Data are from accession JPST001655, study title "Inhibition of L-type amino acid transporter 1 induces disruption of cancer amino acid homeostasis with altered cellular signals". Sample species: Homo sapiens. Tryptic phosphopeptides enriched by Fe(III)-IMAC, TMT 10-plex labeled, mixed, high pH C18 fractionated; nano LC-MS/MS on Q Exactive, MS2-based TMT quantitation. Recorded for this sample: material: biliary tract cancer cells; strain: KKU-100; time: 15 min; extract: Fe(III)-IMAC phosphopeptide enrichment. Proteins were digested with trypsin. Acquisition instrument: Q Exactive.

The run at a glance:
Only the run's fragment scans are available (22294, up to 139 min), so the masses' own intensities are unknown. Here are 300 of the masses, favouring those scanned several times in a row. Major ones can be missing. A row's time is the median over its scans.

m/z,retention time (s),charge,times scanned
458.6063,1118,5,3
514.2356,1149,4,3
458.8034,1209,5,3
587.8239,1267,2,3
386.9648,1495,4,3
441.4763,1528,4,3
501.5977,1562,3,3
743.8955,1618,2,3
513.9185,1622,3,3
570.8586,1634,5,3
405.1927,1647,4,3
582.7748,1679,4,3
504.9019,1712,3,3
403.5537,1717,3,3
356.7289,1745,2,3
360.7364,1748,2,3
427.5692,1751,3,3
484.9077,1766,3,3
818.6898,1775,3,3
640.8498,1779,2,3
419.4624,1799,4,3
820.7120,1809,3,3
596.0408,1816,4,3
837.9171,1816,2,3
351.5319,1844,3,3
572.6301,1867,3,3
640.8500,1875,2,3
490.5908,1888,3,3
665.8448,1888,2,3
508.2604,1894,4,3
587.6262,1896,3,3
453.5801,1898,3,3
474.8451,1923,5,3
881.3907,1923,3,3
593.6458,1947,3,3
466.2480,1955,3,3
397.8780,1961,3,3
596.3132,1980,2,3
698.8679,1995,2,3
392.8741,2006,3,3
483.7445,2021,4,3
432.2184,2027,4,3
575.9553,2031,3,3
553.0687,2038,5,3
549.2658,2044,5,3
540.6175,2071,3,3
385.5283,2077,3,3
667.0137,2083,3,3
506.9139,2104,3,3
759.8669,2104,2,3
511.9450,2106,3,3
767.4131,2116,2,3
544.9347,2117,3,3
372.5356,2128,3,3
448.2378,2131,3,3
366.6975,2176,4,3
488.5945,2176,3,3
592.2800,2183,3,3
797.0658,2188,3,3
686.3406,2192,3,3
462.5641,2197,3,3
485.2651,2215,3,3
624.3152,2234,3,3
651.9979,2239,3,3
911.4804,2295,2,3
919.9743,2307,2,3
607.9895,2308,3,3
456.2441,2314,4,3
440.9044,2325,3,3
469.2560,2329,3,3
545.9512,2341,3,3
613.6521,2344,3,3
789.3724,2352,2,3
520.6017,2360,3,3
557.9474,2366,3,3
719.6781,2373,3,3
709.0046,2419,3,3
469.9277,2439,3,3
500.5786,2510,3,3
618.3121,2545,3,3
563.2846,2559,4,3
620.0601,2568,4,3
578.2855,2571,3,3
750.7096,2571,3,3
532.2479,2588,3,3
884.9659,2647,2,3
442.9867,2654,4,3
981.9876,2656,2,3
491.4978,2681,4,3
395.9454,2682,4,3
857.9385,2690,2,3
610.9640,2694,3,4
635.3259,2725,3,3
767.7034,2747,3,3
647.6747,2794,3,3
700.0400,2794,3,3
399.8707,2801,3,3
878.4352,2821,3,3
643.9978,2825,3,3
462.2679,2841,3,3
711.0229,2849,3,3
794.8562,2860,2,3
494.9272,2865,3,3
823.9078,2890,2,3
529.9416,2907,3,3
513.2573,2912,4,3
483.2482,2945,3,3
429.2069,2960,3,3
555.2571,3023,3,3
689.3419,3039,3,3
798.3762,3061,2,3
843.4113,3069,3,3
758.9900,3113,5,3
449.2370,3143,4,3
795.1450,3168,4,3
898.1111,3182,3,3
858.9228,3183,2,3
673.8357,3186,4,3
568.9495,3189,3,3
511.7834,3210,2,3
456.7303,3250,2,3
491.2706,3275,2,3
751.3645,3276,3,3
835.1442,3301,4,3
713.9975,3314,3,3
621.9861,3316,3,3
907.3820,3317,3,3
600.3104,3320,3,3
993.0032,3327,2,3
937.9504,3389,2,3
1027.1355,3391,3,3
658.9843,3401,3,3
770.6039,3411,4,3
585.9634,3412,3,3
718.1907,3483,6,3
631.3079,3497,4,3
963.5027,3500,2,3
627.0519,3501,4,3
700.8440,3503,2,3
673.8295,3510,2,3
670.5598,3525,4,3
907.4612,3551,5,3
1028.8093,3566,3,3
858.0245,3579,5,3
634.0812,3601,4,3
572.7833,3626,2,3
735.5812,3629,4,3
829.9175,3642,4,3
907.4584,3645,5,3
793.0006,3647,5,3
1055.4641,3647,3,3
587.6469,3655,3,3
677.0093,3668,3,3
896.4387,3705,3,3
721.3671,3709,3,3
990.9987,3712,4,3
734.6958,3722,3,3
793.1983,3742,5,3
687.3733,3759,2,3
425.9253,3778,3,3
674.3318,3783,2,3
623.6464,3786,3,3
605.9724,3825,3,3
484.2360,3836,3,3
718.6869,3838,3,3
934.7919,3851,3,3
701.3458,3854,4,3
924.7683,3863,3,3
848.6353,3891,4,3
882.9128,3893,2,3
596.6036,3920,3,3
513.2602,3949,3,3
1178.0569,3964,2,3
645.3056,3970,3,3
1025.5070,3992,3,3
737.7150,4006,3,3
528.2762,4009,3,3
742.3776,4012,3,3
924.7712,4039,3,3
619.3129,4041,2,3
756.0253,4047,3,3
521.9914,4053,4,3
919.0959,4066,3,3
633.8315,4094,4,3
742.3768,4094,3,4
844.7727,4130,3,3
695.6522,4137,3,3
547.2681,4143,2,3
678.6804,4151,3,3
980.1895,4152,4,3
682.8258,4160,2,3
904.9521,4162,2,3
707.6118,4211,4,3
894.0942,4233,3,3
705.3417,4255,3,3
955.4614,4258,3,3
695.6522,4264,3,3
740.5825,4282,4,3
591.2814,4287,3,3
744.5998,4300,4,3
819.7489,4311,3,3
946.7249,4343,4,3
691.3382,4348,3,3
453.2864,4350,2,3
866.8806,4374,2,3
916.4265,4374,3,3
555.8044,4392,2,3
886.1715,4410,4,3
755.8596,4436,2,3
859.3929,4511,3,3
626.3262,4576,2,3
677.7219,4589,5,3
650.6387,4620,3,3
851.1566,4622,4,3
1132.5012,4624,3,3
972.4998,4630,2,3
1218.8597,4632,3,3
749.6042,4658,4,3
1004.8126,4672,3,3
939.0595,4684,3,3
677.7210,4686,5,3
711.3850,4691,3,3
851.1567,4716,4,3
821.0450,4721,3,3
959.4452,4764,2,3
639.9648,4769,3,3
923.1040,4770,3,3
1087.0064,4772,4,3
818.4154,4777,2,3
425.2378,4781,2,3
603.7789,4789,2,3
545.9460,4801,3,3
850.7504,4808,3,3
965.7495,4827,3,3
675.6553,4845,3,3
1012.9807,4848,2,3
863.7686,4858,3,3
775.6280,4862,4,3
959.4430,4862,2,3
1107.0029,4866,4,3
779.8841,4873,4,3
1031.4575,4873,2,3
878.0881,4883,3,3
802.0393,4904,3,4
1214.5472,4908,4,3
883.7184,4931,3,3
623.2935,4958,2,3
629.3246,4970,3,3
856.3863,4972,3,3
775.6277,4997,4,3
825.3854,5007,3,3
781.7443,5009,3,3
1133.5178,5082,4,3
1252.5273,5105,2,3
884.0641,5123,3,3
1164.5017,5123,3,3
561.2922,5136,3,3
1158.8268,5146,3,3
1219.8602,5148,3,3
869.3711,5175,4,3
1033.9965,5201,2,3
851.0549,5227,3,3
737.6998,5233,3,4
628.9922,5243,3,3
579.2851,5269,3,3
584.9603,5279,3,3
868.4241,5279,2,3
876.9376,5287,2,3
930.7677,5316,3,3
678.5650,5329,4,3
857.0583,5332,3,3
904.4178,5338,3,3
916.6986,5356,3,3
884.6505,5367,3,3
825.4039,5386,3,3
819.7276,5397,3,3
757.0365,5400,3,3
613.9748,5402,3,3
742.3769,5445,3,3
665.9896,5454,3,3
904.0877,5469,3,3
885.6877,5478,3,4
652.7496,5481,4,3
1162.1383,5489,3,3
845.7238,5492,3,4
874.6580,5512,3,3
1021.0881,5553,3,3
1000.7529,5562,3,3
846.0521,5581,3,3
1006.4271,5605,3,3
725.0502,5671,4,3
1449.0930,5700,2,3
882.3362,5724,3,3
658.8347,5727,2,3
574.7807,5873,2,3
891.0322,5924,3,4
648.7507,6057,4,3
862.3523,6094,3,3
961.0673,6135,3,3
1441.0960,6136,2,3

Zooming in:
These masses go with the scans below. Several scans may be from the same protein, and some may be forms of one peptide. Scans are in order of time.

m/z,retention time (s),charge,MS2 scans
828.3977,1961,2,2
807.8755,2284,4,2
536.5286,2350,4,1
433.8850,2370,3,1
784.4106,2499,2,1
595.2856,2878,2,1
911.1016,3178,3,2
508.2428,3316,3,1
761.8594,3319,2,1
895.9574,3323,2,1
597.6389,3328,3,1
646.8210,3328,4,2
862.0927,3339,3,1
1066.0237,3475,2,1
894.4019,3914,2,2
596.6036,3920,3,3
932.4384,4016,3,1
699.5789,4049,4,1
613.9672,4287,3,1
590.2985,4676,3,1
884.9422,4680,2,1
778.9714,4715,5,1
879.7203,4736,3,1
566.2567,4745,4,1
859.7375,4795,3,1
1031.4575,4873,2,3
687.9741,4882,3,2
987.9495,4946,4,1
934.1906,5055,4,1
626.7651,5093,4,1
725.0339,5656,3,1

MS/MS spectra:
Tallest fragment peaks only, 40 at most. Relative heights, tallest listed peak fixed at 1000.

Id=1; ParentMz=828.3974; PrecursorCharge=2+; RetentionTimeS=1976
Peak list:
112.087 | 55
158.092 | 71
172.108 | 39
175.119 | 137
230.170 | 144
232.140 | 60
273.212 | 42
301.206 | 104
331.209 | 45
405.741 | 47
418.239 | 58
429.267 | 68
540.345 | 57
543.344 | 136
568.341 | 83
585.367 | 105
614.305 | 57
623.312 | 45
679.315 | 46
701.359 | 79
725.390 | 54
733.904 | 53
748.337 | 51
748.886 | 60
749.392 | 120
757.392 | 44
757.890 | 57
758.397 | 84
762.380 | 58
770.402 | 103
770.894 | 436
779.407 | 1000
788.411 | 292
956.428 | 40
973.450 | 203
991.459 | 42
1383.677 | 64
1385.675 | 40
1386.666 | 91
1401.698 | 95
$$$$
Peak assignments: immonium R-NH3 = 112.09, y1-NH3 = 158.09, y1 = 175.12, intact tag = 230.17, y2 = 232.14, a1 = 273.21, b1 = 301.21, y3 = 331.21, y4 = 418.24, b2 = 429.27, b3-NH3 = 568.34, b3 = 585.37, b9-H3PO4++ = 614.31, y6 = 679.32, y7-H3PO4 = 748.34, precursor-H3PO4++ = 779.41, y9-H3PO4 = 973.45
Top candidate: (tmt)-AQRPQS(ph)C(cam)TSVGR
ID confidence: strong, 85%
Not ruled out: (tmt)-AQRPQSC(cam)T(ph)SVGR - very weak, 10%
The doubt is over which residue is modified.

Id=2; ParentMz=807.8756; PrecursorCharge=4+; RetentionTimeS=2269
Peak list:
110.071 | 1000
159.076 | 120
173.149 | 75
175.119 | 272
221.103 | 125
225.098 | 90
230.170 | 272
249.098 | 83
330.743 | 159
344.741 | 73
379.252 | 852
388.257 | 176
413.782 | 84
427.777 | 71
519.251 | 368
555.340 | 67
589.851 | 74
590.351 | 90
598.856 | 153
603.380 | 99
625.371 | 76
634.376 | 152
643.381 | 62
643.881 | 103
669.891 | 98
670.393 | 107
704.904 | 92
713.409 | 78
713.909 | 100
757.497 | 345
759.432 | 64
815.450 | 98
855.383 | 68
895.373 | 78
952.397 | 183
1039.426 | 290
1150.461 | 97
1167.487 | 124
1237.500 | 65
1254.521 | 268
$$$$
Peak assignments: immonium H = 110.07, int AS = 159.08, y1 = 175.12, int HS = 225.10, intact tag = 230.17, b2++ = 344.74, b3-H3PO4++ = 379.25, b4-H3PO4++ = 427.78, y4 = 519.25, b7-H3PO4++ = 555.34, b8-H3PO4++ = 598.86, b9-H3PO4++ = 634.38, b10-H3PO4++ = 669.89, b10-H3PO4++ isotope = 670.39, b11-H3PO4++ = 713.41, b11-H3PO4++ isotope = 713.91, b3-H3PO4 = 757.50, y8 = 895.37, y9 = 952.40, y10 = 1039.43, y11-NH3 = 1150.46, y11 = 1167.49, y12-NH3 = 1237.50, y12 = 1254.52
Top candidate: (tmt)-TK(tmt)S(ph)PPASSAASADQHSQSGSSSDNTER
ID confidence: strong, 95%
Not ruled out: none

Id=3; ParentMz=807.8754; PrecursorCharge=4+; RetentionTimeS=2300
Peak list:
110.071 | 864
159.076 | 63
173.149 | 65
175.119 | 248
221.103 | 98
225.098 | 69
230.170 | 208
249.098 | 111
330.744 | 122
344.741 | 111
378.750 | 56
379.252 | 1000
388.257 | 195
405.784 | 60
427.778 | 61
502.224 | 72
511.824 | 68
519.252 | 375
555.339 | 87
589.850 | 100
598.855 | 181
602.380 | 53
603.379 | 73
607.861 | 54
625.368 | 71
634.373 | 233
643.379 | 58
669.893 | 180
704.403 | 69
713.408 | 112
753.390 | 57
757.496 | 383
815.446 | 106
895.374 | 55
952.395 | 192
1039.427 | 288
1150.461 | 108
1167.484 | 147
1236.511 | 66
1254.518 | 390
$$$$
Same precursor as scan 2. The peaks in common include that scan's b2++, y1, y4, y8, y9, y10, y11 and y12.
Peak assignments: immonium H = 110.07, int AS = 159.08, y1 = 175.12, int HS = 225.10, intact tag = 230.17, b2++ = 344.74, b3-H3PO4++ = 379.25, b4-H3PO4++ = 427.78, y4-NH3 = 502.22, b6-H3PO4++ = 511.82, y4 = 519.25, b7-H3PO4++ = 555.34, b8-H3PO4++ = 598.86, b9-H3PO4++ = 634.37, b10-H3PO4++ = 669.89, b11-H3PO4++ = 713.41, b11-H2O++ = 753.39, b3-H3PO4 = 757.50, y8 = 895.37, y9 = 952.40, y10 = 1039.43, y11-NH3 = 1150.46, y11 = 1167.48, y12-H2O = 1236.51, y12 = 1254.52
Top candidate: (tmt)-TK(tmt)S(ph)PPASSAASADQHSQSGSSSDNTER
ID confidence: strong, 95%
Not ruled out: none

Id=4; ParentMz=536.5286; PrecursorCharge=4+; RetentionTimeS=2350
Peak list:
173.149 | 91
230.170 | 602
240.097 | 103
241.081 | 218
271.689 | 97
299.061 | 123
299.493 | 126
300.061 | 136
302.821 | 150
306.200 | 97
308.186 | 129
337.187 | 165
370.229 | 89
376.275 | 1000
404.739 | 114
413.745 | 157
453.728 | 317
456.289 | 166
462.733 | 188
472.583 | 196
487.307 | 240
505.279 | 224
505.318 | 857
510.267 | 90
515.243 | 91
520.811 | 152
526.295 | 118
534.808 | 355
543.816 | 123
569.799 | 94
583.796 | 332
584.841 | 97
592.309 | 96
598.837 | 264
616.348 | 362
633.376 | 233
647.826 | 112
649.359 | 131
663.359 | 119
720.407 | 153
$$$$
Peak assignments: intact tag = 230.17, b2++ = 271.69, b3-H3PO4++ = 306.20, y3-H2O++ = 308.19, b4-H3PO4++ = 370.23, y1 = 376.28, b5-H3PO4++ = 413.75, b5-H2O++ = 453.73, b5++ = 462.73, y2-H2O = 487.31, y2 = 505.32, b6-H2O++ = 510.27, b7-H3PO4++ = 534.81, b7++ = 583.80, b8-H3PO4++ = 598.84, y3-NH3 = 616.35, y3 = 633.38, b8++ = 647.83, b9-H3PO4++ = 663.36, y4 = 720.41
Top candidate: (tmt)-RRS(ph)QSIEQESQEK(tmt)
ID confidence: very strong, 98%
Not ruled out: none

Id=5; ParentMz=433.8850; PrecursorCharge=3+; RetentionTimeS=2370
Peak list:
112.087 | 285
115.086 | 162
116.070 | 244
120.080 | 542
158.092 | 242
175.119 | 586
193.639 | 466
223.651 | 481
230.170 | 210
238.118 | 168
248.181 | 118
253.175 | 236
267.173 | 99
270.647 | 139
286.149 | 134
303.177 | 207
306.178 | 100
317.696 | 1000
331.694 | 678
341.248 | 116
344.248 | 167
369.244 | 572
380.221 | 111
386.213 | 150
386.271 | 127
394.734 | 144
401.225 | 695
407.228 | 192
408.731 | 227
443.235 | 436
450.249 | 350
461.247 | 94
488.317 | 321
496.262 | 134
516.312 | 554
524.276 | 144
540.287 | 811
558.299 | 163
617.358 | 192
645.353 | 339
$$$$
Peak assignments: immonium R-NH3 = 112.09, immonium F = 120.08, y1-NH3 = 158.09, y1 = 175.12, b1++ = 193.64, intact tag = 230.17, b2++ = 267.17, y5-H3PO4++ = 270.65, y2-NH3 = 286.15, y2 = 303.18, b3++ = 331.69, b4++ = 380.22, y3-H3PO4 = 386.21, b1 = 386.27, precursor-H3PO4+++ = 401.23, b5++ = 408.73, y4-H3PO4 = 443.24, b6-H3PO4++ = 450.25, b2-NH3 = 516.31, y5-H3PO4 = 540.29, b3-NH3 = 645.35
Top candidate: (tmt)-RFEPGT(ph)QR
ID confidence: very strong, 99%
Not ruled out: none

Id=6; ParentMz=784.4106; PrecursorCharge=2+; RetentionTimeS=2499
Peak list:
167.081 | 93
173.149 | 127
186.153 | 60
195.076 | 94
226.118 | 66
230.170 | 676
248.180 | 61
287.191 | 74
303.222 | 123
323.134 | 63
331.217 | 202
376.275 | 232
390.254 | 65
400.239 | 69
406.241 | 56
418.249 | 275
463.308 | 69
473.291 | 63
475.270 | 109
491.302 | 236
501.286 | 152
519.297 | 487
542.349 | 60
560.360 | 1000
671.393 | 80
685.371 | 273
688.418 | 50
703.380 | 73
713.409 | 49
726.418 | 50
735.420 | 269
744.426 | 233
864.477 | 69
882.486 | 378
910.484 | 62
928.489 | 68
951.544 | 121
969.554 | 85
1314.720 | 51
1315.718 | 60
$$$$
Peak assignments: int PQ = 226.12, intact tag = 230.17, a1 = 303.22, b1 = 331.22, y1 = 376.28, a2 = 390.25, b2-H2O = 400.24, b2 = 418.25, y2 = 463.31, a3 = 491.30, b3-H2O = 501.29, b3 = 519.30, y3-H2O = 542.35, y3 = 560.36, y4-NH3 = 671.39, b5-H3PO4 = 685.37, y4 = 688.42, precursor-H3PO4++ = 735.42, b7-H3PO4 = 910.48, y7-H3PO4 = 951.54
Top candidate: (tmt)-TSTPS(ph)PQPSK(tmt)
ID confidence: strong, 95%
Not ruled out: (tmt)-TST(ph)PSPQPSK(tmt) - very weak, 5%
The doubt is over which residue is modified.

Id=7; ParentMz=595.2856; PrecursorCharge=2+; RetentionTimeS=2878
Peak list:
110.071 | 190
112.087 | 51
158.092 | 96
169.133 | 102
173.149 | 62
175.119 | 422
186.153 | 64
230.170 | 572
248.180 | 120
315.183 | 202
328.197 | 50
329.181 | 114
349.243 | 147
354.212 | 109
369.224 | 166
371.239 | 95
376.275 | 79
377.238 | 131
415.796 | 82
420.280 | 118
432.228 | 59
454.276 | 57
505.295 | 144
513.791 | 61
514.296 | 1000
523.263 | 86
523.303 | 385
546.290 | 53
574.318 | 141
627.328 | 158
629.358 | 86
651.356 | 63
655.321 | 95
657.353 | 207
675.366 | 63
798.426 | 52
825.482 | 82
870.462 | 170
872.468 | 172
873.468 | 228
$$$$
Peak assignments: immonium R-NH3 = 112.09, y1-NH3 = 158.09, y1 = 175.12, intact tag = 230.17, a1 = 349.24, y3-NH3 = 354.21, y3 = 371.24, b1 = 377.24, y4-CH4SO = 454.28, b2 = 505.30, precursor-H3PO4++ = 546.29, b3-H3PO4 = 574.32
Top candidate: (tmt)-FQS(ph)M(ox)PVR
ID confidence: very strong, 99%
Not ruled out: none

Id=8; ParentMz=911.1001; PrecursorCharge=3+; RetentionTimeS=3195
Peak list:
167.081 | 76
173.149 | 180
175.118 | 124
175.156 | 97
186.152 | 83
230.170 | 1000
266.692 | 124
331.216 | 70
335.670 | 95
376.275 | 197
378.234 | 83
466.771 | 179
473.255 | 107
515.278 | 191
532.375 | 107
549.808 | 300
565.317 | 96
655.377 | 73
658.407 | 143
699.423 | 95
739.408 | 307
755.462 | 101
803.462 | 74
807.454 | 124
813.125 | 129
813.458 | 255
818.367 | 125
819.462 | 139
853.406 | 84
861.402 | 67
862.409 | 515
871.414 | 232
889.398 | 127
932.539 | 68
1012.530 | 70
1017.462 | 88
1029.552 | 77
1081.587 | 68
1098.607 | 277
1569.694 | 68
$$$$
Peak assignments: y1 = 175.12, intact tag = 230.17, y7 = 739.41, b5 = 818.37, a6 = 861.40, b6 = 889.40, b7 = 1017.46
Top candidate: (tmt)-QENC(cam)GAQQVPAGPGTST(ph)PPSSPVR
ID confidence: weak, 40%
Not ruled out: (tmt)-QENC(cam)GAQQVPAGPGTS(ph)TPPSSPVR - very weak, 10%; (tmt)-QENC(cam)GAQQVPAGPGT(ph)STPPSSPVR - very weak, 5%
The doubt is over which residue is modified.

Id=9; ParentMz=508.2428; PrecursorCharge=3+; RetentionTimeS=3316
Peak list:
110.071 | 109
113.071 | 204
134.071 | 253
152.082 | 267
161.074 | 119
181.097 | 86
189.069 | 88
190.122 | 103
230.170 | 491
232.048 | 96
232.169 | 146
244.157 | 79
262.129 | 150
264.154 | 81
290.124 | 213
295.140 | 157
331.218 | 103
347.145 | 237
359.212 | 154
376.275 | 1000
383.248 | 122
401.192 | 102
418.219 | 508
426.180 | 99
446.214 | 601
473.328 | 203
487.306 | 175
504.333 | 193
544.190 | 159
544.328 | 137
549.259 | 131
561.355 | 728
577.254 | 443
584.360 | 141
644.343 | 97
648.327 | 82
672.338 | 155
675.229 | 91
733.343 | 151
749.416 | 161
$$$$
Peak assignments: y3++ = 181.10, intact tag = 230.17, y5 = 577.25, b3 = 733.34
Top candidate: (tmt)-FY(ph)IGGVSEDAR
ID confidence: weak, 50%
Not ruled out: none

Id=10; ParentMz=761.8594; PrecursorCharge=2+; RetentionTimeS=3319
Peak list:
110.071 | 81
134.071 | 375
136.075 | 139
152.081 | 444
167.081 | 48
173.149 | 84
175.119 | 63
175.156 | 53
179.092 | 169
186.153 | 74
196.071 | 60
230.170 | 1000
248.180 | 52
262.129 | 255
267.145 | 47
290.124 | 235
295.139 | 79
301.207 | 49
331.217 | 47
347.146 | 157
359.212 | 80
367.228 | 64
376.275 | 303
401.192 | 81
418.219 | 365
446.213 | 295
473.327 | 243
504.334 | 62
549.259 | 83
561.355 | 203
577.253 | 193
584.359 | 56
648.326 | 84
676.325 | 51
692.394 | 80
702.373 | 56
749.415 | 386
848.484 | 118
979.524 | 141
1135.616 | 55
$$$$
Peak assignments: immonium Y = 136.08, y1 = 175.12, intact tag = 230.17, y5 = 577.25, y6 = 676.33
Top candidate: (tmt)-FY(ph)IGGVSEDAR
ID confidence: strong, 90%
Not ruled out: none

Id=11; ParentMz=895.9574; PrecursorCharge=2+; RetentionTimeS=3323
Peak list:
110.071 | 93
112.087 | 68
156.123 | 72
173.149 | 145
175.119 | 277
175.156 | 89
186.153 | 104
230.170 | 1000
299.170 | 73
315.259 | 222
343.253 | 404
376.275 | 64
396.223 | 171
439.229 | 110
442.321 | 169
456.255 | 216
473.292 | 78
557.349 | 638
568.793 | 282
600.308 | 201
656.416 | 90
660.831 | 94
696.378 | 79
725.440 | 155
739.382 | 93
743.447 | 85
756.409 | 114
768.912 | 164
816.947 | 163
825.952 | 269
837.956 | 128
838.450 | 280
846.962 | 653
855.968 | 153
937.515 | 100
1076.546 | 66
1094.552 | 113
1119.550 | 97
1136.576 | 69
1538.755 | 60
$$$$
Peak assignments: immonium R-NH3 = 112.09, y1 = 175.12, intact tag = 230.17, a1 = 315.26, b1 = 343.25, y4-NH3 = 439.23, b2 = 442.32, y4 = 456.26, b3 = 557.35, y11-H3PO4++ = 568.79, y6 = 600.31, b4 = 656.42, b5-H3PO4 = 725.44, y7-NH3 = 739.38, y7 = 756.41, precursor-H3PO4++ = 846.96, b7-H3PO4 = 937.52, y11-H3PO4 = 1136.58
Top candidate: (tmt)-LVDVS(ph)PDRGSPPSR
ID confidence: very strong, 99%
Not ruled out: none

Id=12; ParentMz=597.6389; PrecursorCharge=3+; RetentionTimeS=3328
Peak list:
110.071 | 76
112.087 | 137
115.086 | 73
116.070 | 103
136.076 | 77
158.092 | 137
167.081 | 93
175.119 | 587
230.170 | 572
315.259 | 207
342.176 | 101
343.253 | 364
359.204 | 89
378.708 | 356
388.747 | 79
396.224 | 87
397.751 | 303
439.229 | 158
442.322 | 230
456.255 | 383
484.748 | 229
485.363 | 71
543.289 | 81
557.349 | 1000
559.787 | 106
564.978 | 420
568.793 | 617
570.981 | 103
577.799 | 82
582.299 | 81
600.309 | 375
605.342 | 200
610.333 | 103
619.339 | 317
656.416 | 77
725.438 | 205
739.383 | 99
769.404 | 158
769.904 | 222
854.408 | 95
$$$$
The same neutral mass as scan 11, at another charge and at about the same time. The peaks in common include that scan's b1, b2, b3, b4, y1, y4 and y6.
Peak assignments: immonium R-NH3 = 112.09, y1-NH3 = 158.09, y1 = 175.12, intact tag = 230.17, a1 = 315.26, y3-NH3 = 342.18, b1 = 343.25, y3 = 359.20, y7++ = 378.71, y4-NH3 = 439.23, b2 = 442.32, y4 = 456.26, y9++ = 484.75, y5 = 543.29, b3 = 557.35, precursor-H3PO4+++ = 564.98, y11-H3PO4++ = 568.79, y6-H2O = 582.30, y6 = 600.31, b10-H3PO4++ = 619.34, b4 = 656.42, b5-H3PO4 = 725.44, y7-NH3 = 739.38, y8-NH3 = 854.41
Top candidate: (tmt)-LVDVS(ph)PDRGSPPSR
ID confidence: very strong, 99%
Not ruled out: none

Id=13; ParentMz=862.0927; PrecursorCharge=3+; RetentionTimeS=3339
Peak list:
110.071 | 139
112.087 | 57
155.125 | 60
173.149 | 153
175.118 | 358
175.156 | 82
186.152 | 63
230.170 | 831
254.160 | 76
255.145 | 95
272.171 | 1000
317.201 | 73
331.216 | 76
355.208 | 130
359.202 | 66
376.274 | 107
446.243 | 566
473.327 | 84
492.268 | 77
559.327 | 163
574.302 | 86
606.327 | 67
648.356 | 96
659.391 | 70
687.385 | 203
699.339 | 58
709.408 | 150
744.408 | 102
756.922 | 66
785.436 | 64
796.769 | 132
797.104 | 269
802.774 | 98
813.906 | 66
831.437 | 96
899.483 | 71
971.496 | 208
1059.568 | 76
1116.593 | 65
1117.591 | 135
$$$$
Peak assignments: immonium H = 110.07, immonium R-NH3 = 112.09, y1 = 175.12, intact tag = 230.17, y2-H2O = 254.16, y2-NH3 = 255.15, y2 = 272.17, b1 = 331.22, y3-H3PO4 = 355.21, b2 = 446.24, y4-H3PO4 = 492.27, b3 = 559.33, y6-H3PO4 = 648.36, a4 = 659.39, b4 = 687.39, y11-H3PO4++ = 709.41, b5 = 744.41, b11-H3PO4++ = 756.92, b6 = 831.44, b14-H3PO4++ = 899.48, b8-H3PO4 = 971.50
Top candidate: (tmt)-TDLQGSAS(ph)PSK(tmt)VEGVHT(ph)PR
ID confidence: strong, 95%
Not ruled out: none

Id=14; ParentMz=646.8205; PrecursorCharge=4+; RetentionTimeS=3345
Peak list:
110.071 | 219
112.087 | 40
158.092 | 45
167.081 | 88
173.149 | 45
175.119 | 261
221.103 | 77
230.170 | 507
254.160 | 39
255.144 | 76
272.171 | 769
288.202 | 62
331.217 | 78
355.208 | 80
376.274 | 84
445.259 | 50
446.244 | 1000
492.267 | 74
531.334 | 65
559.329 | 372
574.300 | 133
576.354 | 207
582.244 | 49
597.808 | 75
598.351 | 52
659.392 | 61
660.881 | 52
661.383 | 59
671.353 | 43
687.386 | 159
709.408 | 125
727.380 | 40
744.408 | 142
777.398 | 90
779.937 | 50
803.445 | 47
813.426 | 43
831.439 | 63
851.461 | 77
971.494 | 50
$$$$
Same neutral mass as scan 13, at another charge and at about the same time. Shared peaks include that scan's b1, b2, b3, b4, b5, b6, y1 and y2.
Peak assignments: immonium H = 110.07, immonium R-NH3 = 112.09, y1-NH3 = 158.09, y1 = 175.12, intact tag = 230.17, y2-H2O = 254.16, y2-NH3 = 255.14, y2 = 272.17, b1 = 331.22, y3-H3PO4 = 355.21, b2 = 446.24, y4-H3PO4 = 492.27, a3 = 531.33, b3 = 559.33, a4 = 659.39, y10-H3PO4++ = 660.88, y10-H3PO4++ isotope = 661.38, b4 = 687.39, y11-H3PO4++ = 709.41, b5-NH3 = 727.38, b5 = 744.41, y7-H3PO4 = 777.40, a6 = 803.45, b6-H2O = 813.43, b6 = 831.44, b8-H3PO4 = 971.49
Top candidate: (tmt)-TDLQGSAS(ph)PSK(tmt)VEGVHT(ph)PR
ID confidence: very strong, 98%
Not ruled out: none

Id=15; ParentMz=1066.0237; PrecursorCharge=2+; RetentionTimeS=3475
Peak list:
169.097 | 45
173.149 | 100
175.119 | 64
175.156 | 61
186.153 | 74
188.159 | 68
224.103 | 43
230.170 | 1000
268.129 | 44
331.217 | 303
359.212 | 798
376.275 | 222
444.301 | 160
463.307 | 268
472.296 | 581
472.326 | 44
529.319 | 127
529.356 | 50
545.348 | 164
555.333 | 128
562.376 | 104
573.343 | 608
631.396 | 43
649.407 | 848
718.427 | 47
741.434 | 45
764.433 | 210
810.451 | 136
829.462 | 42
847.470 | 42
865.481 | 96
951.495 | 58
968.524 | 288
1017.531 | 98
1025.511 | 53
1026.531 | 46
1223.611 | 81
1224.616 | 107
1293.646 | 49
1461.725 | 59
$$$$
Peak assignments: int PA = 169.10, intact tag = 230.17, a1 = 331.22, b1 = 359.21, y1 = 376.28, a2 = 444.30, y2 = 463.31, b2 = 472.30, a3 = 545.35, b3-H2O = 555.33, y3 = 562.38, b3 = 573.34, y4-H2O = 631.40, y4 = 649.41, b5 = 741.43, y5 = 764.43, b6-H2O = 810.45, y6-H2O = 847.47, y6 = 865.48, y7 = 1025.51
Top candidate: (tmt)-ELTPASPT(ph)C(cam)TN(deam)SVSK(tmt)
ID confidence: strong, 90%
Not ruled out: none

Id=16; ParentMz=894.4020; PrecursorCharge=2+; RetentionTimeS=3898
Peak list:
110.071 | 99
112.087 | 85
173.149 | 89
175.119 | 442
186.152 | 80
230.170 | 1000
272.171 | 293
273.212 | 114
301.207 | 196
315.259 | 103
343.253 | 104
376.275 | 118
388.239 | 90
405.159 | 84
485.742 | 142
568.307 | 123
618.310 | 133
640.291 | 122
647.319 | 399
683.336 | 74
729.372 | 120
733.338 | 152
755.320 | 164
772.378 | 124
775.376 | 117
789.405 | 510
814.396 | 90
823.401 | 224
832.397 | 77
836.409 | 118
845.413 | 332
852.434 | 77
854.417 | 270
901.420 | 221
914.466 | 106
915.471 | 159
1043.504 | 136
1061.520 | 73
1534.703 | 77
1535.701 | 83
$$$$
Peak assignments: immonium R-NH3 = 112.09, y1 = 175.12, intact tag = 230.17, a1 = 273.21, b1 = 301.21, b2 = 388.24, int PC(cam)F = 405.16, b5 = 647.32, y6-NH3 = 772.38, b6 = 775.38, y6 = 789.41, b7 = 832.40, precursor-H3PO4++ = 845.41, b8-H3PO4 = 901.42, y9-H3PO4 = 1043.50
Top candidate: (tmt)-ASSGDQGS(ph)PPC(cam)FLR
ID confidence: very strong, 99%
Not ruled out: none

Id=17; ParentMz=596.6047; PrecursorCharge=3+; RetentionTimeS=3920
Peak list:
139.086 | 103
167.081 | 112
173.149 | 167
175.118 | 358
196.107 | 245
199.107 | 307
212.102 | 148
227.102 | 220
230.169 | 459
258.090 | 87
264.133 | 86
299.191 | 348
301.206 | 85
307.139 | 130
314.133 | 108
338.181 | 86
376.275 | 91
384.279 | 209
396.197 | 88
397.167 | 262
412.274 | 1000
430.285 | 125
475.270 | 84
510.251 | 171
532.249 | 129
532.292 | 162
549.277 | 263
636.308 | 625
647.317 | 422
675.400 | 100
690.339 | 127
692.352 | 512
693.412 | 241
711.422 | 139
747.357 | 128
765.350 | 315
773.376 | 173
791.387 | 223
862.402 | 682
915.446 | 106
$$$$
The same neutral mass as scan 16, at another charge and at about the same time. Recurring here: that scan's b1, b5 and y1.
Peak assignments: y1 = 175.12, intact tag = 230.17, b1 = 301.21, b3 = 475.27, b4 = 532.29, b5 = 647.32, y5 = 692.35, y8-H3PO4 = 915.45
Top candidate: (tmt)-ASSGDQGS(ph)PPC(cam)FLR
ID confidence: very strong, 99%
Not ruled out: none

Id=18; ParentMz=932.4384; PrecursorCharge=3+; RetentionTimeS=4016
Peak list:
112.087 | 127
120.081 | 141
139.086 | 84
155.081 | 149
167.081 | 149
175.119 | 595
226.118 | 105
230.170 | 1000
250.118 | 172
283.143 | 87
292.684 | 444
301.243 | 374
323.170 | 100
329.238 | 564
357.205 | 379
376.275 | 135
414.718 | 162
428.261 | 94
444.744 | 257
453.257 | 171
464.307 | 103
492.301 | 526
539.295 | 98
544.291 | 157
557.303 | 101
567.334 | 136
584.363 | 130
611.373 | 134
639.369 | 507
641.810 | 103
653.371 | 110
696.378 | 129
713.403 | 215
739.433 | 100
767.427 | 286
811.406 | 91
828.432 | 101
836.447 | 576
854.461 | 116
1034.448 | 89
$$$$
Peak assignments: immonium R-NH3 = 112.09, immonium F = 120.08, int PG = 155.08, y1 = 175.12, int PGA = 226.12, intact tag = 230.17, y5++ = 292.68, a1 = 301.24, int PPGA = 323.17, b1 = 329.24, y6++ = 357.21, y7++ = 414.72, a2 = 464.31, b2 = 492.30, y5-NH3 = 567.33, y5 = 584.36, a3 = 611.37, b3 = 639.37, y13++ = 641.81, y6-NH3 = 696.38, y6 = 713.40, a4 = 739.43, b4 = 767.43, y7-NH3 = 811.41, y7 = 828.43, b5-H3PO4 = 836.45
Top candidate: (tmt)-VYFQS(ph)PPGAAGEGPGGADDEGPVRR
ID confidence: strong, 90%
Not ruled out: none

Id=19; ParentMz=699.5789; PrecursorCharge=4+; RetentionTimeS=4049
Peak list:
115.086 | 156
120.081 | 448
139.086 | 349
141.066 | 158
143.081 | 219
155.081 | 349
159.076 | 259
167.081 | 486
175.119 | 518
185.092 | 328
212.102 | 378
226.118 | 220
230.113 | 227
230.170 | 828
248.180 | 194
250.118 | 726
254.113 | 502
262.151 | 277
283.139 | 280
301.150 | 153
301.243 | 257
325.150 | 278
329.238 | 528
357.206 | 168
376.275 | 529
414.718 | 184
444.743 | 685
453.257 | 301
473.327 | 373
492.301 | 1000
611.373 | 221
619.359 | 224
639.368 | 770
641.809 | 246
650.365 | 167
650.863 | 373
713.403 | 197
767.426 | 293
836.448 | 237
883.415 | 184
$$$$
The same neutral mass as scan 18, at another charge. Shared peaks include scan 18's b2, b3, b4, y1, y6, y6++, y7++ and y13++.
Peak assignments: immonium F = 120.08, y1 = 175.12, int GPG = 212.10, int PGA = 226.12, intact tag = 230.17, int PGGA = 283.14, a1 = 301.24, b1 = 329.24, y6++ = 357.21, y7++ = 414.72, b2 = 492.30, a3 = 611.37, b3 = 639.37, y13++ = 641.81, y6 = 713.40, b4 = 767.43, b5-H3PO4 = 836.45
Top candidate: (tmt)-VYFQS(ph)PPGAAGEGPGGADDEGPVRR
ID confidence: strong, 90%
Not ruled out: none

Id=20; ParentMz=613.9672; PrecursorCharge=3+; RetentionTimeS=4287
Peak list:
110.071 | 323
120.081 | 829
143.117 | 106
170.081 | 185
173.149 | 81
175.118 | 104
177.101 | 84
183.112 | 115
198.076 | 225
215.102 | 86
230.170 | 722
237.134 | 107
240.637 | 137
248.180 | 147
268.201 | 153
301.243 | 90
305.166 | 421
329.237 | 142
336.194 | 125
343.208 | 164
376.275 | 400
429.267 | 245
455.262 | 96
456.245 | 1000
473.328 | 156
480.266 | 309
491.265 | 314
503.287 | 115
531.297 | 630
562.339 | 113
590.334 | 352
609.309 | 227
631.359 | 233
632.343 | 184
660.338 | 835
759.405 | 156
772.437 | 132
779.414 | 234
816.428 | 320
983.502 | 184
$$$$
Peak assignments: immonium H = 110.07, immonium F = 120.08, y1 = 175.12, intact tag = 230.17, int HV = 237.13, y4-H3PO4++ = 240.64, a1 = 301.24, b1 = 329.24, y3-H3PO4 = 343.21, y4-H3PO4 = 480.27, b3 = 531.30, y5-H3PO4 = 609.31, a4 = 632.34, b4 = 660.34, b5 = 759.41, y7-H3PO4 = 779.41, b6 = 816.43, y9-H3PO4 = 983.50
Top candidate: (tmt)-VSDEVGFGLEHVS(ph)R
ID confidence: very strong, 99%
Not ruled out: none

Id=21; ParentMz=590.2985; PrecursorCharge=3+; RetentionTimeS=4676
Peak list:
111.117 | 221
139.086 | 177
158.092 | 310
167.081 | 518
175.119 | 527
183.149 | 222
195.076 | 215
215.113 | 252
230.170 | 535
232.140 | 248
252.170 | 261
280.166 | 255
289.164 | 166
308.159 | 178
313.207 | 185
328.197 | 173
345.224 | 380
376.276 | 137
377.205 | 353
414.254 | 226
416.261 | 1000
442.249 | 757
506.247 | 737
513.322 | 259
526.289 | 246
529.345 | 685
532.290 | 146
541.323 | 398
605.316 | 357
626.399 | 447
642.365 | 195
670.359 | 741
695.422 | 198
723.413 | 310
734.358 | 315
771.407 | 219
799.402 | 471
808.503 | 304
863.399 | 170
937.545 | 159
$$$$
Peak assignments: y1-NH3 = 158.09, y1 = 175.12, y2-NH3 = 215.11, intact tag = 230.17, y2 = 232.14, y3-NH3 = 328.20, y3 = 345.22, b1 = 377.21, y4 = 416.26, b2-CH4SO = 442.25, b2 = 506.25, y5 = 529.35, b3 = 605.32, y6 = 626.40, b4-CH4SO = 670.36, y7-H3PO4 = 695.42, b4 = 734.36, b5-CH4SO = 799.40, y8-H3PO4 = 808.50, b5 = 863.40, y9-H3PO4 = 937.55
Top candidate: (tmt)-M(ox)EVEELS(ph)PLALGR
ID confidence: very strong, 99%
Not ruled out: none

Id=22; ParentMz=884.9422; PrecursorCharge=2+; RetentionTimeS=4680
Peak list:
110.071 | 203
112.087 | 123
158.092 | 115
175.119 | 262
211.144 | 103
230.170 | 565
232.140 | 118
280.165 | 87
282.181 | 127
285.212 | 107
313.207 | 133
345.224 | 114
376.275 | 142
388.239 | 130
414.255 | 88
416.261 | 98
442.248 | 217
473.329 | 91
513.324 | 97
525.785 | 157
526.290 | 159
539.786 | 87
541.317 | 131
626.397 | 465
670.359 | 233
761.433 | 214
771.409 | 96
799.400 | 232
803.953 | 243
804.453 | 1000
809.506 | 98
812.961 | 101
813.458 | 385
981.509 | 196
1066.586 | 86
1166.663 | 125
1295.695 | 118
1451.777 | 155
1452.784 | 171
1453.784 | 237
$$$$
Same neutral mass as scan 21, in a different charge state and at about the same time. The peaks in common include that scan's y1, y2, y3, y4 and y6.
Peak assignments: immonium R-NH3 = 112.09, y1-NH3 = 158.09, y1 = 175.12, intact tag = 230.17, y2 = 232.14, y3 = 345.22, y4 = 416.26, b2-CH4SO = 442.25, b3-CH4SO = 541.32, y6 = 626.40, b4-CH4SO = 670.36, b5-CH4SO = 799.40, y10-H3PO4 = 1066.59
Top candidate: (tmt)-M(ox)EVEELS(ph)PLALGR
ID confidence: very strong, 99%
Not ruled out: none

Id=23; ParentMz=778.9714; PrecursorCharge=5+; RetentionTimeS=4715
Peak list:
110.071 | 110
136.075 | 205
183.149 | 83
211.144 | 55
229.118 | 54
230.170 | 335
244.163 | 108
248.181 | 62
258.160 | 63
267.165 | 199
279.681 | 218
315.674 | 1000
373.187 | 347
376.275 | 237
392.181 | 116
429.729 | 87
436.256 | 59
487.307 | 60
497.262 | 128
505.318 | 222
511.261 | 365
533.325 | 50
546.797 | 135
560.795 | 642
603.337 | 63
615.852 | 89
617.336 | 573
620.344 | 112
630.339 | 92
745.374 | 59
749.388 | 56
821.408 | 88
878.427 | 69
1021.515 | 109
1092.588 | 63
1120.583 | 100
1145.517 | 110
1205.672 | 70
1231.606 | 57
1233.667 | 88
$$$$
Peak assignments: immonium H = 110.07, immonium Y = 136.08, int LP-CO = 183.15, int LP = 211.14, int DL = 229.12, intact tag = 230.17, b2++ = 258.16, b3++ = 315.67, b4++ = 373.19, y1 = 376.28, b5++ = 429.73, int PPLQ = 436.26, y2-H2O = 487.31, y2 = 505.32, y3 = 620.34, b3 = 630.34, b4 = 745.37, y4 = 749.39, y5 = 878.43
Top candidate: (tmt)-REN(deam)DLY(ph)VLPPLQEEEK(tmt)HS(ph)SEEEDEK(tmt)
ID confidence: strong, 90%
Not ruled out: none

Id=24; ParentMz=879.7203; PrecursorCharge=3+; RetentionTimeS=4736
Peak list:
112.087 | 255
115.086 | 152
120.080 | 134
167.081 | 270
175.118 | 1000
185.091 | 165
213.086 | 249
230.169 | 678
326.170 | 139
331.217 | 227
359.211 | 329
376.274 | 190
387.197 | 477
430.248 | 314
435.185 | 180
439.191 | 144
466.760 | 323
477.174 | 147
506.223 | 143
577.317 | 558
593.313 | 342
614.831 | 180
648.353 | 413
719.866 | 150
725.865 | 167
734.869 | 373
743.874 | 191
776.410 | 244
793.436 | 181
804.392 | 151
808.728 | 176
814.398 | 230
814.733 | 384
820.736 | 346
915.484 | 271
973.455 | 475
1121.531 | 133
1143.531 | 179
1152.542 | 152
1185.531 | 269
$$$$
Peak assignments: immonium R-NH3 = 112.09, immonium F = 120.08, int PS-H2O = 167.08, y1 = 175.12, int PS = 185.09, int PD = 213.09, intact tag = 230.17, int PDL = 326.17, a1 = 331.22, b1 = 359.21, y3 = 387.20, b2 = 430.25, b6++ = 466.76, b3 = 577.32, b9-H3PO4++ = 593.31, b4 = 648.35, b12-H3PO4++ = 734.87, b5 = 776.41, b6-NH3 = 915.48, y8-H3PO4 = 973.46, y10-H3PO4 = 1185.53
Top candidate: (tmt)-EAFAQRPSS(ph)APDLMC(cam)LS(ph)PDR
ID confidence: moderate, 65%
Not ruled out: (tmt)-EAFAQRPS(ph)SAPDLMC(cam)LS(ph)PDR - very weak, 35%
The doubt is over which residue is modified.

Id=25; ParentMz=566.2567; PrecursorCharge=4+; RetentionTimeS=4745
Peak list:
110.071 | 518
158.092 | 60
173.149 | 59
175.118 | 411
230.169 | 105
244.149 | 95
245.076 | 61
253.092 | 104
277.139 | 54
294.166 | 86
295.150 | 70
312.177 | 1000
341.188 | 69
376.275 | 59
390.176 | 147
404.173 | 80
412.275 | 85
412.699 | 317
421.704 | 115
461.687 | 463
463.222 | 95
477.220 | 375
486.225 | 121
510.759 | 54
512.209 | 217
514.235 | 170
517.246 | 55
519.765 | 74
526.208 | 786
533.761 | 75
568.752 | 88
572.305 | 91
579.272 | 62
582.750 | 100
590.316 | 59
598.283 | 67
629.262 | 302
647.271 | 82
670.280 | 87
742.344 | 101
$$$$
Peak assignments: immonium H = 110.07, y1-NH3 = 158.09, y1 = 175.12, intact tag = 230.17, int DE = 245.08, int HD = 253.09, y2-H2O = 294.17, y2-NH3 = 295.15, y2 = 312.18, b4++ = 404.17, b2-H3PO4 = 412.28, b5-H3PO4++ = 412.70, b5++ = 461.69, b6-H3PO4++ = 477.22, y4 = 514.24, b6++ = 526.21, b7-H3PO4++ = 533.76, b3-H3PO4 = 572.31, b7++ = 582.75, b8-H3PO4++ = 598.28, y5 = 629.26, b8++ = 647.27, b3 = 670.28, y6 = 742.34
Top candidate: (tmt)-S(ph)LC(cam)HDEIENLLDSDHR
ID confidence: very strong, 99%
Not ruled out: none

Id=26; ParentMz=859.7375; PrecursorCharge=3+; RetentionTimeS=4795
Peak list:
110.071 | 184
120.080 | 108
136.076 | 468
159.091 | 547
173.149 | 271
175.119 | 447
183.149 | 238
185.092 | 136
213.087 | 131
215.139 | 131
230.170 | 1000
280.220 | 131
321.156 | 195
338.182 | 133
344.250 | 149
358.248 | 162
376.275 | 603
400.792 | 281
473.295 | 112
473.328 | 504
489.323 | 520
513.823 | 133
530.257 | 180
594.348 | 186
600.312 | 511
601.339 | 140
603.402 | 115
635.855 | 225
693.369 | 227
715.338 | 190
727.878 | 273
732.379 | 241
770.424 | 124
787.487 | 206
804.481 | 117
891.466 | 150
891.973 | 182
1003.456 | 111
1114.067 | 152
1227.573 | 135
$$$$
Peak assignments: immonium Y = 136.08, y1 = 175.12, intact tag = 230.17, y2-NH3 = 321.16, y2 = 338.18, b3++ = 358.25, b6-H3PO4++ = 513.82, y4 = 600.31, b8-H3PO4++ = 635.86, b9-H3PO4++ = 693.37, y5 = 715.34
Top candidate: (tmt)-K(tmt)AGLS(ph)EEDDS(ph)LVDVYYR
ID confidence: very strong, 99%
Not ruled out: none

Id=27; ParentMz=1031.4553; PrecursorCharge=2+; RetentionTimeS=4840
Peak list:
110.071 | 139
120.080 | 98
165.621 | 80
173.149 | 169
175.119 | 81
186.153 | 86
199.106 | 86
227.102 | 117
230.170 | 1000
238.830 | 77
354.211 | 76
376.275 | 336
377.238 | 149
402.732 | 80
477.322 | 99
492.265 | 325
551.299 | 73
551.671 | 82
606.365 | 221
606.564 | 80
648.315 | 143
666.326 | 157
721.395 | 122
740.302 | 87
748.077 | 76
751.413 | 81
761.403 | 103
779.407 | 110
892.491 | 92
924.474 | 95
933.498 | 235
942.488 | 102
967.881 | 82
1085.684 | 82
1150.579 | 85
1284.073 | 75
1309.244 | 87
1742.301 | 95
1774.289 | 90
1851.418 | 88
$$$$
Peak assignments: immonium F = 120.08, intact tag = 230.17, y1 = 376.28, b1 = 377.24, y2 = 477.32, b2 = 492.27, a3 = 551.30, y3 = 606.37, b4-H2O = 648.32, b4 = 666.33, y4 = 721.40, a5 = 751.41, b5-H2O = 761.40, b5 = 779.41, b6 = 892.49
Top candidate: (tmt)-FDSSLLS(ph)S(ph)DDETK(tmt)
ID confidence: very strong, 99%
Not ruled out: none

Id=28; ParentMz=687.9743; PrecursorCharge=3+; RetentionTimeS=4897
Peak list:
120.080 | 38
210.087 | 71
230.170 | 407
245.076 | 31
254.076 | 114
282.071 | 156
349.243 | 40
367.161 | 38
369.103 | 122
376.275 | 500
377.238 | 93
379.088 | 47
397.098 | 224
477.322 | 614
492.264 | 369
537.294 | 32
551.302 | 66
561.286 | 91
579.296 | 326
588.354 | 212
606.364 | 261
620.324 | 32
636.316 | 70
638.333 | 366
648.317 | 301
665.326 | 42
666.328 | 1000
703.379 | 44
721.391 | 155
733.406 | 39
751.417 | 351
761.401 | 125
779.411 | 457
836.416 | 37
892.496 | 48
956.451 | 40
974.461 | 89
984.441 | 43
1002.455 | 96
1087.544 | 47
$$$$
Same neutral mass as scan 27, at another charge. Shared peaks include scan 27's b2, b4, b5, b6, y1, y2, y3 and y4.
Peak assignments: immonium F = 120.08, intact tag = 230.17, int DE = 245.08, a1 = 349.24, y1 = 376.28, b1 = 377.24, y2 = 477.32, b2 = 492.26, a3 = 551.30, b3-H2O = 561.29, b3 = 579.30, y3-H2O = 588.35, y3 = 606.36, a4 = 638.33, b4-H2O = 648.32, b4 = 666.33, y4-H2O = 703.38, y4 = 721.39, a5 = 751.42, b5-H2O = 761.40, b5 = 779.41, y5 = 836.42, b6 = 892.50
Top candidate: (tmt)-FDSSLLS(ph)S(ph)DDETK(tmt)
ID confidence: very strong, 99%
Not ruled out: none

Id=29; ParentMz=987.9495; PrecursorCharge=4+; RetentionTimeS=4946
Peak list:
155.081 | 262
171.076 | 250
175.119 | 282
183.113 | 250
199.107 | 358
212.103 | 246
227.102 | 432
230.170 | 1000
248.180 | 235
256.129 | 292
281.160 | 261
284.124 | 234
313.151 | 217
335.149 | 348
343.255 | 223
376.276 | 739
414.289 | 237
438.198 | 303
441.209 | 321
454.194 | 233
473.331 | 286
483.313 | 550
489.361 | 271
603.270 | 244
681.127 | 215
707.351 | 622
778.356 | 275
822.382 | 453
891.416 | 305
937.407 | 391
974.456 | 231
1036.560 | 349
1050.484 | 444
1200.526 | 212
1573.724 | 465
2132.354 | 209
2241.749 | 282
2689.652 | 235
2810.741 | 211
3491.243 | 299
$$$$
Peak assignments: no ion series assigned
Top candidate: unidentified

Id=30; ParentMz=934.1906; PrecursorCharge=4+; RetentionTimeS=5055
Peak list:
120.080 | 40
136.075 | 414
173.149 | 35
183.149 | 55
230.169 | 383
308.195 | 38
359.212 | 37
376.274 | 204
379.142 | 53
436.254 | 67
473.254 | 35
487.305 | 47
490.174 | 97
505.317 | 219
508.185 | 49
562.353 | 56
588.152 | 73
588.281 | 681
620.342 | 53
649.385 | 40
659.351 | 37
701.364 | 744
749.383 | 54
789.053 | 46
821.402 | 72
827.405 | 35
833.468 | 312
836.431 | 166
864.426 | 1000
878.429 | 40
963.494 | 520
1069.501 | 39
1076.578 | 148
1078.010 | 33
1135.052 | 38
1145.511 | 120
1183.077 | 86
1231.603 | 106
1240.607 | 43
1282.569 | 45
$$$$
Against scan 23, the neutral mass is about 157.09 Da lighter. The peaks in common include scan 23's y1, y2, y3, y4 and y5. Moved by the same mass: scan 23's b3 to 473.25 (b2 here), b4 to 588.28 (b3 here).
Peak assignments: immonium Y = 136.08, intact tag = 230.17, int LPP = 308.20, b1 = 359.21, y1 = 376.27, int PPLQ = 436.25, b2 = 473.25, y2-H2O = 487.31, y2 = 505.32, b3 = 588.28, y3 = 620.34, b4 = 701.36, y4 = 749.38, a5 = 836.43, b5 = 864.43, y5 = 878.43, b6 = 963.49, b7 = 1076.58
Top candidate: (tmt)-ENDLYVLPPLQEEEK(tmt)HS(ph)S(ph)EEEDEK(tmt)
ID confidence: very strong, 99%
Not ruled out: none

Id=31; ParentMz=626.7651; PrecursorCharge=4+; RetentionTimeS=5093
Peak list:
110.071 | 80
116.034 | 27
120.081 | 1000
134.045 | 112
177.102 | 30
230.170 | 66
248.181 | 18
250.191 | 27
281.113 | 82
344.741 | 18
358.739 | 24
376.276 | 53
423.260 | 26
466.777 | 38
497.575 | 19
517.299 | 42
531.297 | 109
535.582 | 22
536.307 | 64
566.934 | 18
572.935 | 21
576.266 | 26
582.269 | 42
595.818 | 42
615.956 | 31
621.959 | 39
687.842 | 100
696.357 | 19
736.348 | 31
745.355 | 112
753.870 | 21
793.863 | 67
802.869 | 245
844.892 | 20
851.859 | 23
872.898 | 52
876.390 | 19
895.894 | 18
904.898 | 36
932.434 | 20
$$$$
Peak assignments: y1-H2O = 116.03, immonium F = 120.08, y1 = 134.05, intact tag = 230.17, y2 = 281.11, b2++ = 358.74, b3++ = 423.26, b4++ = 466.78, b5++ = 531.30, b6++ = 595.82, b8-H3PO4++ = 687.84, b9-H3PO4++ = 745.36, b10-H3PO4++ = 802.87, b10++ = 851.86, b11-H3PO4++ = 876.39, b12-H3PO4++ = 904.90
Top candidate: (tmt)-K(tmt)EESEES(ph)DDDM(ox)GFGLFD
ID confidence: very strong, 99%
Not ruled out: none

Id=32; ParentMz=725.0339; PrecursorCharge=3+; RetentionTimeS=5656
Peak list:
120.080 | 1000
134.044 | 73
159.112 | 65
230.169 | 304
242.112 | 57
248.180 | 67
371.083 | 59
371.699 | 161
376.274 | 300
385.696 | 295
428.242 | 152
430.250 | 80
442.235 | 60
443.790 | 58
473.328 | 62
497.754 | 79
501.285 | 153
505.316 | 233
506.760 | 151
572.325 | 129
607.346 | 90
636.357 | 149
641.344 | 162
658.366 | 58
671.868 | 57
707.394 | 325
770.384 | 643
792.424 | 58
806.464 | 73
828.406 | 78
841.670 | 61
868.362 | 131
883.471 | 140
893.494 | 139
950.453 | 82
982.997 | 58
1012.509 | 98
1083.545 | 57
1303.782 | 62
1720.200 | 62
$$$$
Peak assignments: intact tag = 230.17, y1 = 376.27, b2 = 430.25, b3 = 501.29, y2 = 505.32, b4 = 572.33, y3 = 636.36, b5-H3PO4 = 641.34, y4 = 707.39, b6-H3PO4 = 770.38, y5 = 806.46, b6 = 868.36, b7-H3PO4 = 883.47, y6 = 893.49, b8-H3PO4 = 1012.51, b9-H3PO4 = 1083.55
Top candidate: (tmt)-EAAAS(ph)EIEAVSVAMEK(tmt)
ID confidence: very strong, 99%
Not ruled out: none

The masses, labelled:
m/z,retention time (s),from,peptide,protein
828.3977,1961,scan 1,(tmt)-AQRPQS(ph)C(cam)TSVGR (site uncertain),GTSE1
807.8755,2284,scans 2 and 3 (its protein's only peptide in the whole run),(tmt)-TK(tmt)S(ph)PPASSAASADQHSQSGSSSDNTER,YAF2 (rests on one peptide)
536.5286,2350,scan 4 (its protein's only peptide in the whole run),(tmt)-RRS(ph)QSIEQESQEK(tmt),PRPF38B (rests on one peptide)
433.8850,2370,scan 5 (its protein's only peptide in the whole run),(tmt)-RFEPGT(ph)QR,MOB3C (rests on one peptide)
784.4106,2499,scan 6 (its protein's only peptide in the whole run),(tmt)-TSTPS(ph)PQPSK(tmt) (site uncertain),SMC5 (rests on one peptide)
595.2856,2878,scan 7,(tmt)-FQS(ph)M(ox)PVR,CDC25B
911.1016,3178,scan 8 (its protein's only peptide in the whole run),(tmt)-QENC(cam)GAQQVPAGPGTST(ph)PPSSPVR (only a guess),"DUS3L, if the peptide is right (rests on one peptide)"
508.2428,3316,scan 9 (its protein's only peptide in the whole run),(tmt)-FY(ph)IGGVSEDAR (uncertain),"PCDH15, if the peptide is right (rests on one peptide)"
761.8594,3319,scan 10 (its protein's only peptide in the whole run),(tmt)-FY(ph)IGGVSEDAR,PCDH15 (rests on one peptide)
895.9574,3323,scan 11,(tmt)-LVDVS(ph)PDRGSPPSR,GTSE1
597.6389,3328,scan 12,(tmt)-LVDVS(ph)PDRGSPPSR,GTSE1
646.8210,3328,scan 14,(tmt)-TDLQGSAS(ph)PSK(tmt)VEGVHT(ph)PR,PACS1
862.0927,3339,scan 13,(tmt)-TDLQGSAS(ph)PSK(tmt)VEGVHT(ph)PR,PACS1
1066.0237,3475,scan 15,(tmt)-ELTPASPT(ph)C(cam)TN(deam)SVSK(tmt),ERCC5
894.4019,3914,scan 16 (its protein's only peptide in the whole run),(tmt)-ASSGDQGS(ph)PPC(cam)FLR,OBSL1 (rests on one peptide)
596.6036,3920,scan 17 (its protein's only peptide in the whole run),(tmt)-ASSGDQGS(ph)PPC(cam)FLR,OBSL1 (rests on one peptide)
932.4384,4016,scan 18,(tmt)-VYFQS(ph)PPGAAGEGPGGADDEGPVRR,PPP1R14B
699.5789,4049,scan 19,(tmt)-VYFQS(ph)PPGAAGEGPGGADDEGPVRR,PPP1R14B
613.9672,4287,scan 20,(tmt)-VSDEVGFGLEHVS(ph)R,PACS1
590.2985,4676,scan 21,(tmt)-M(ox)EVEELS(ph)PLALGR,CDC25B
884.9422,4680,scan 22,(tmt)-M(ox)EVEELS(ph)PLALGR,CDC25B
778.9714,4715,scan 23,(tmt)-REN(deam)DLY(ph)VLPPLQEEEK(tmt)HS(ph)SEEEDEK(tmt),ERCC5
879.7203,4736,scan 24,(tmt)-EAFAQRPSS(ph)APDLMC(cam)LS(ph)PDR (site uncertain),CDC25B
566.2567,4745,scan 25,(tmt)-S(ph)LC(cam)HDEIENLLDSDHR,CDC25B
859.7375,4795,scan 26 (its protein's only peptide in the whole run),(tmt)-K(tmt)AGLS(ph)EEDDS(ph)LVDVYYR,PDCD11 (rests on one peptide)
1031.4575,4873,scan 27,(tmt)-FDSSLLS(ph)S(ph)DDETK(tmt),ERCC5
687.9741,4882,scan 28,(tmt)-FDSSLLS(ph)S(ph)DDETK(tmt),ERCC5
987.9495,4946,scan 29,not assigned,-
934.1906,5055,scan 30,(tmt)-ENDLYVLPPLQEEEK(tmt)HS(ph)S(ph)EEEDEK(tmt),ERCC5
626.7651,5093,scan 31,(tmt)-K(tmt)EESEES(ph)DDDM(ox)GFGLFD,RPLP2 (or a close relative)
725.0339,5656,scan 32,(tmt)-EAAAS(ph)EIEAVSVAMEK(tmt),ERCC5

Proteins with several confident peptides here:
- Scans 1, 11 and 12: 2 peptides of G2 and S phase-expressed protein 1 (GTSE1, Q9NYZ3). These scans cover residues 491-502 and 590-603 of its 739 residues.
- Scans 7, 21, 22, 24 and 25: 4 peptides of M-phase inducer phosphatase 2 (CDC25B, P30305). These scans cover residues 149-155, 222-241, 243-255 and 375-390 of its 580 residues.
- Scans 13, 14 and 20: 2 peptides of Phosphofurin acidic cluster sorting protein 1 (PACS1, Q6VY07). These scans cover residues 343-356 and 488-506 of its 963 residues.
- Scans 15, 23, 27, 28, 30 and 32: 5 peptides of DNA excision repair protein ERCC-5 (ERCC5, P28715). These scans cover residues 139-163, 521-535, 556-568 and 1028-1043 of its 1186 residues.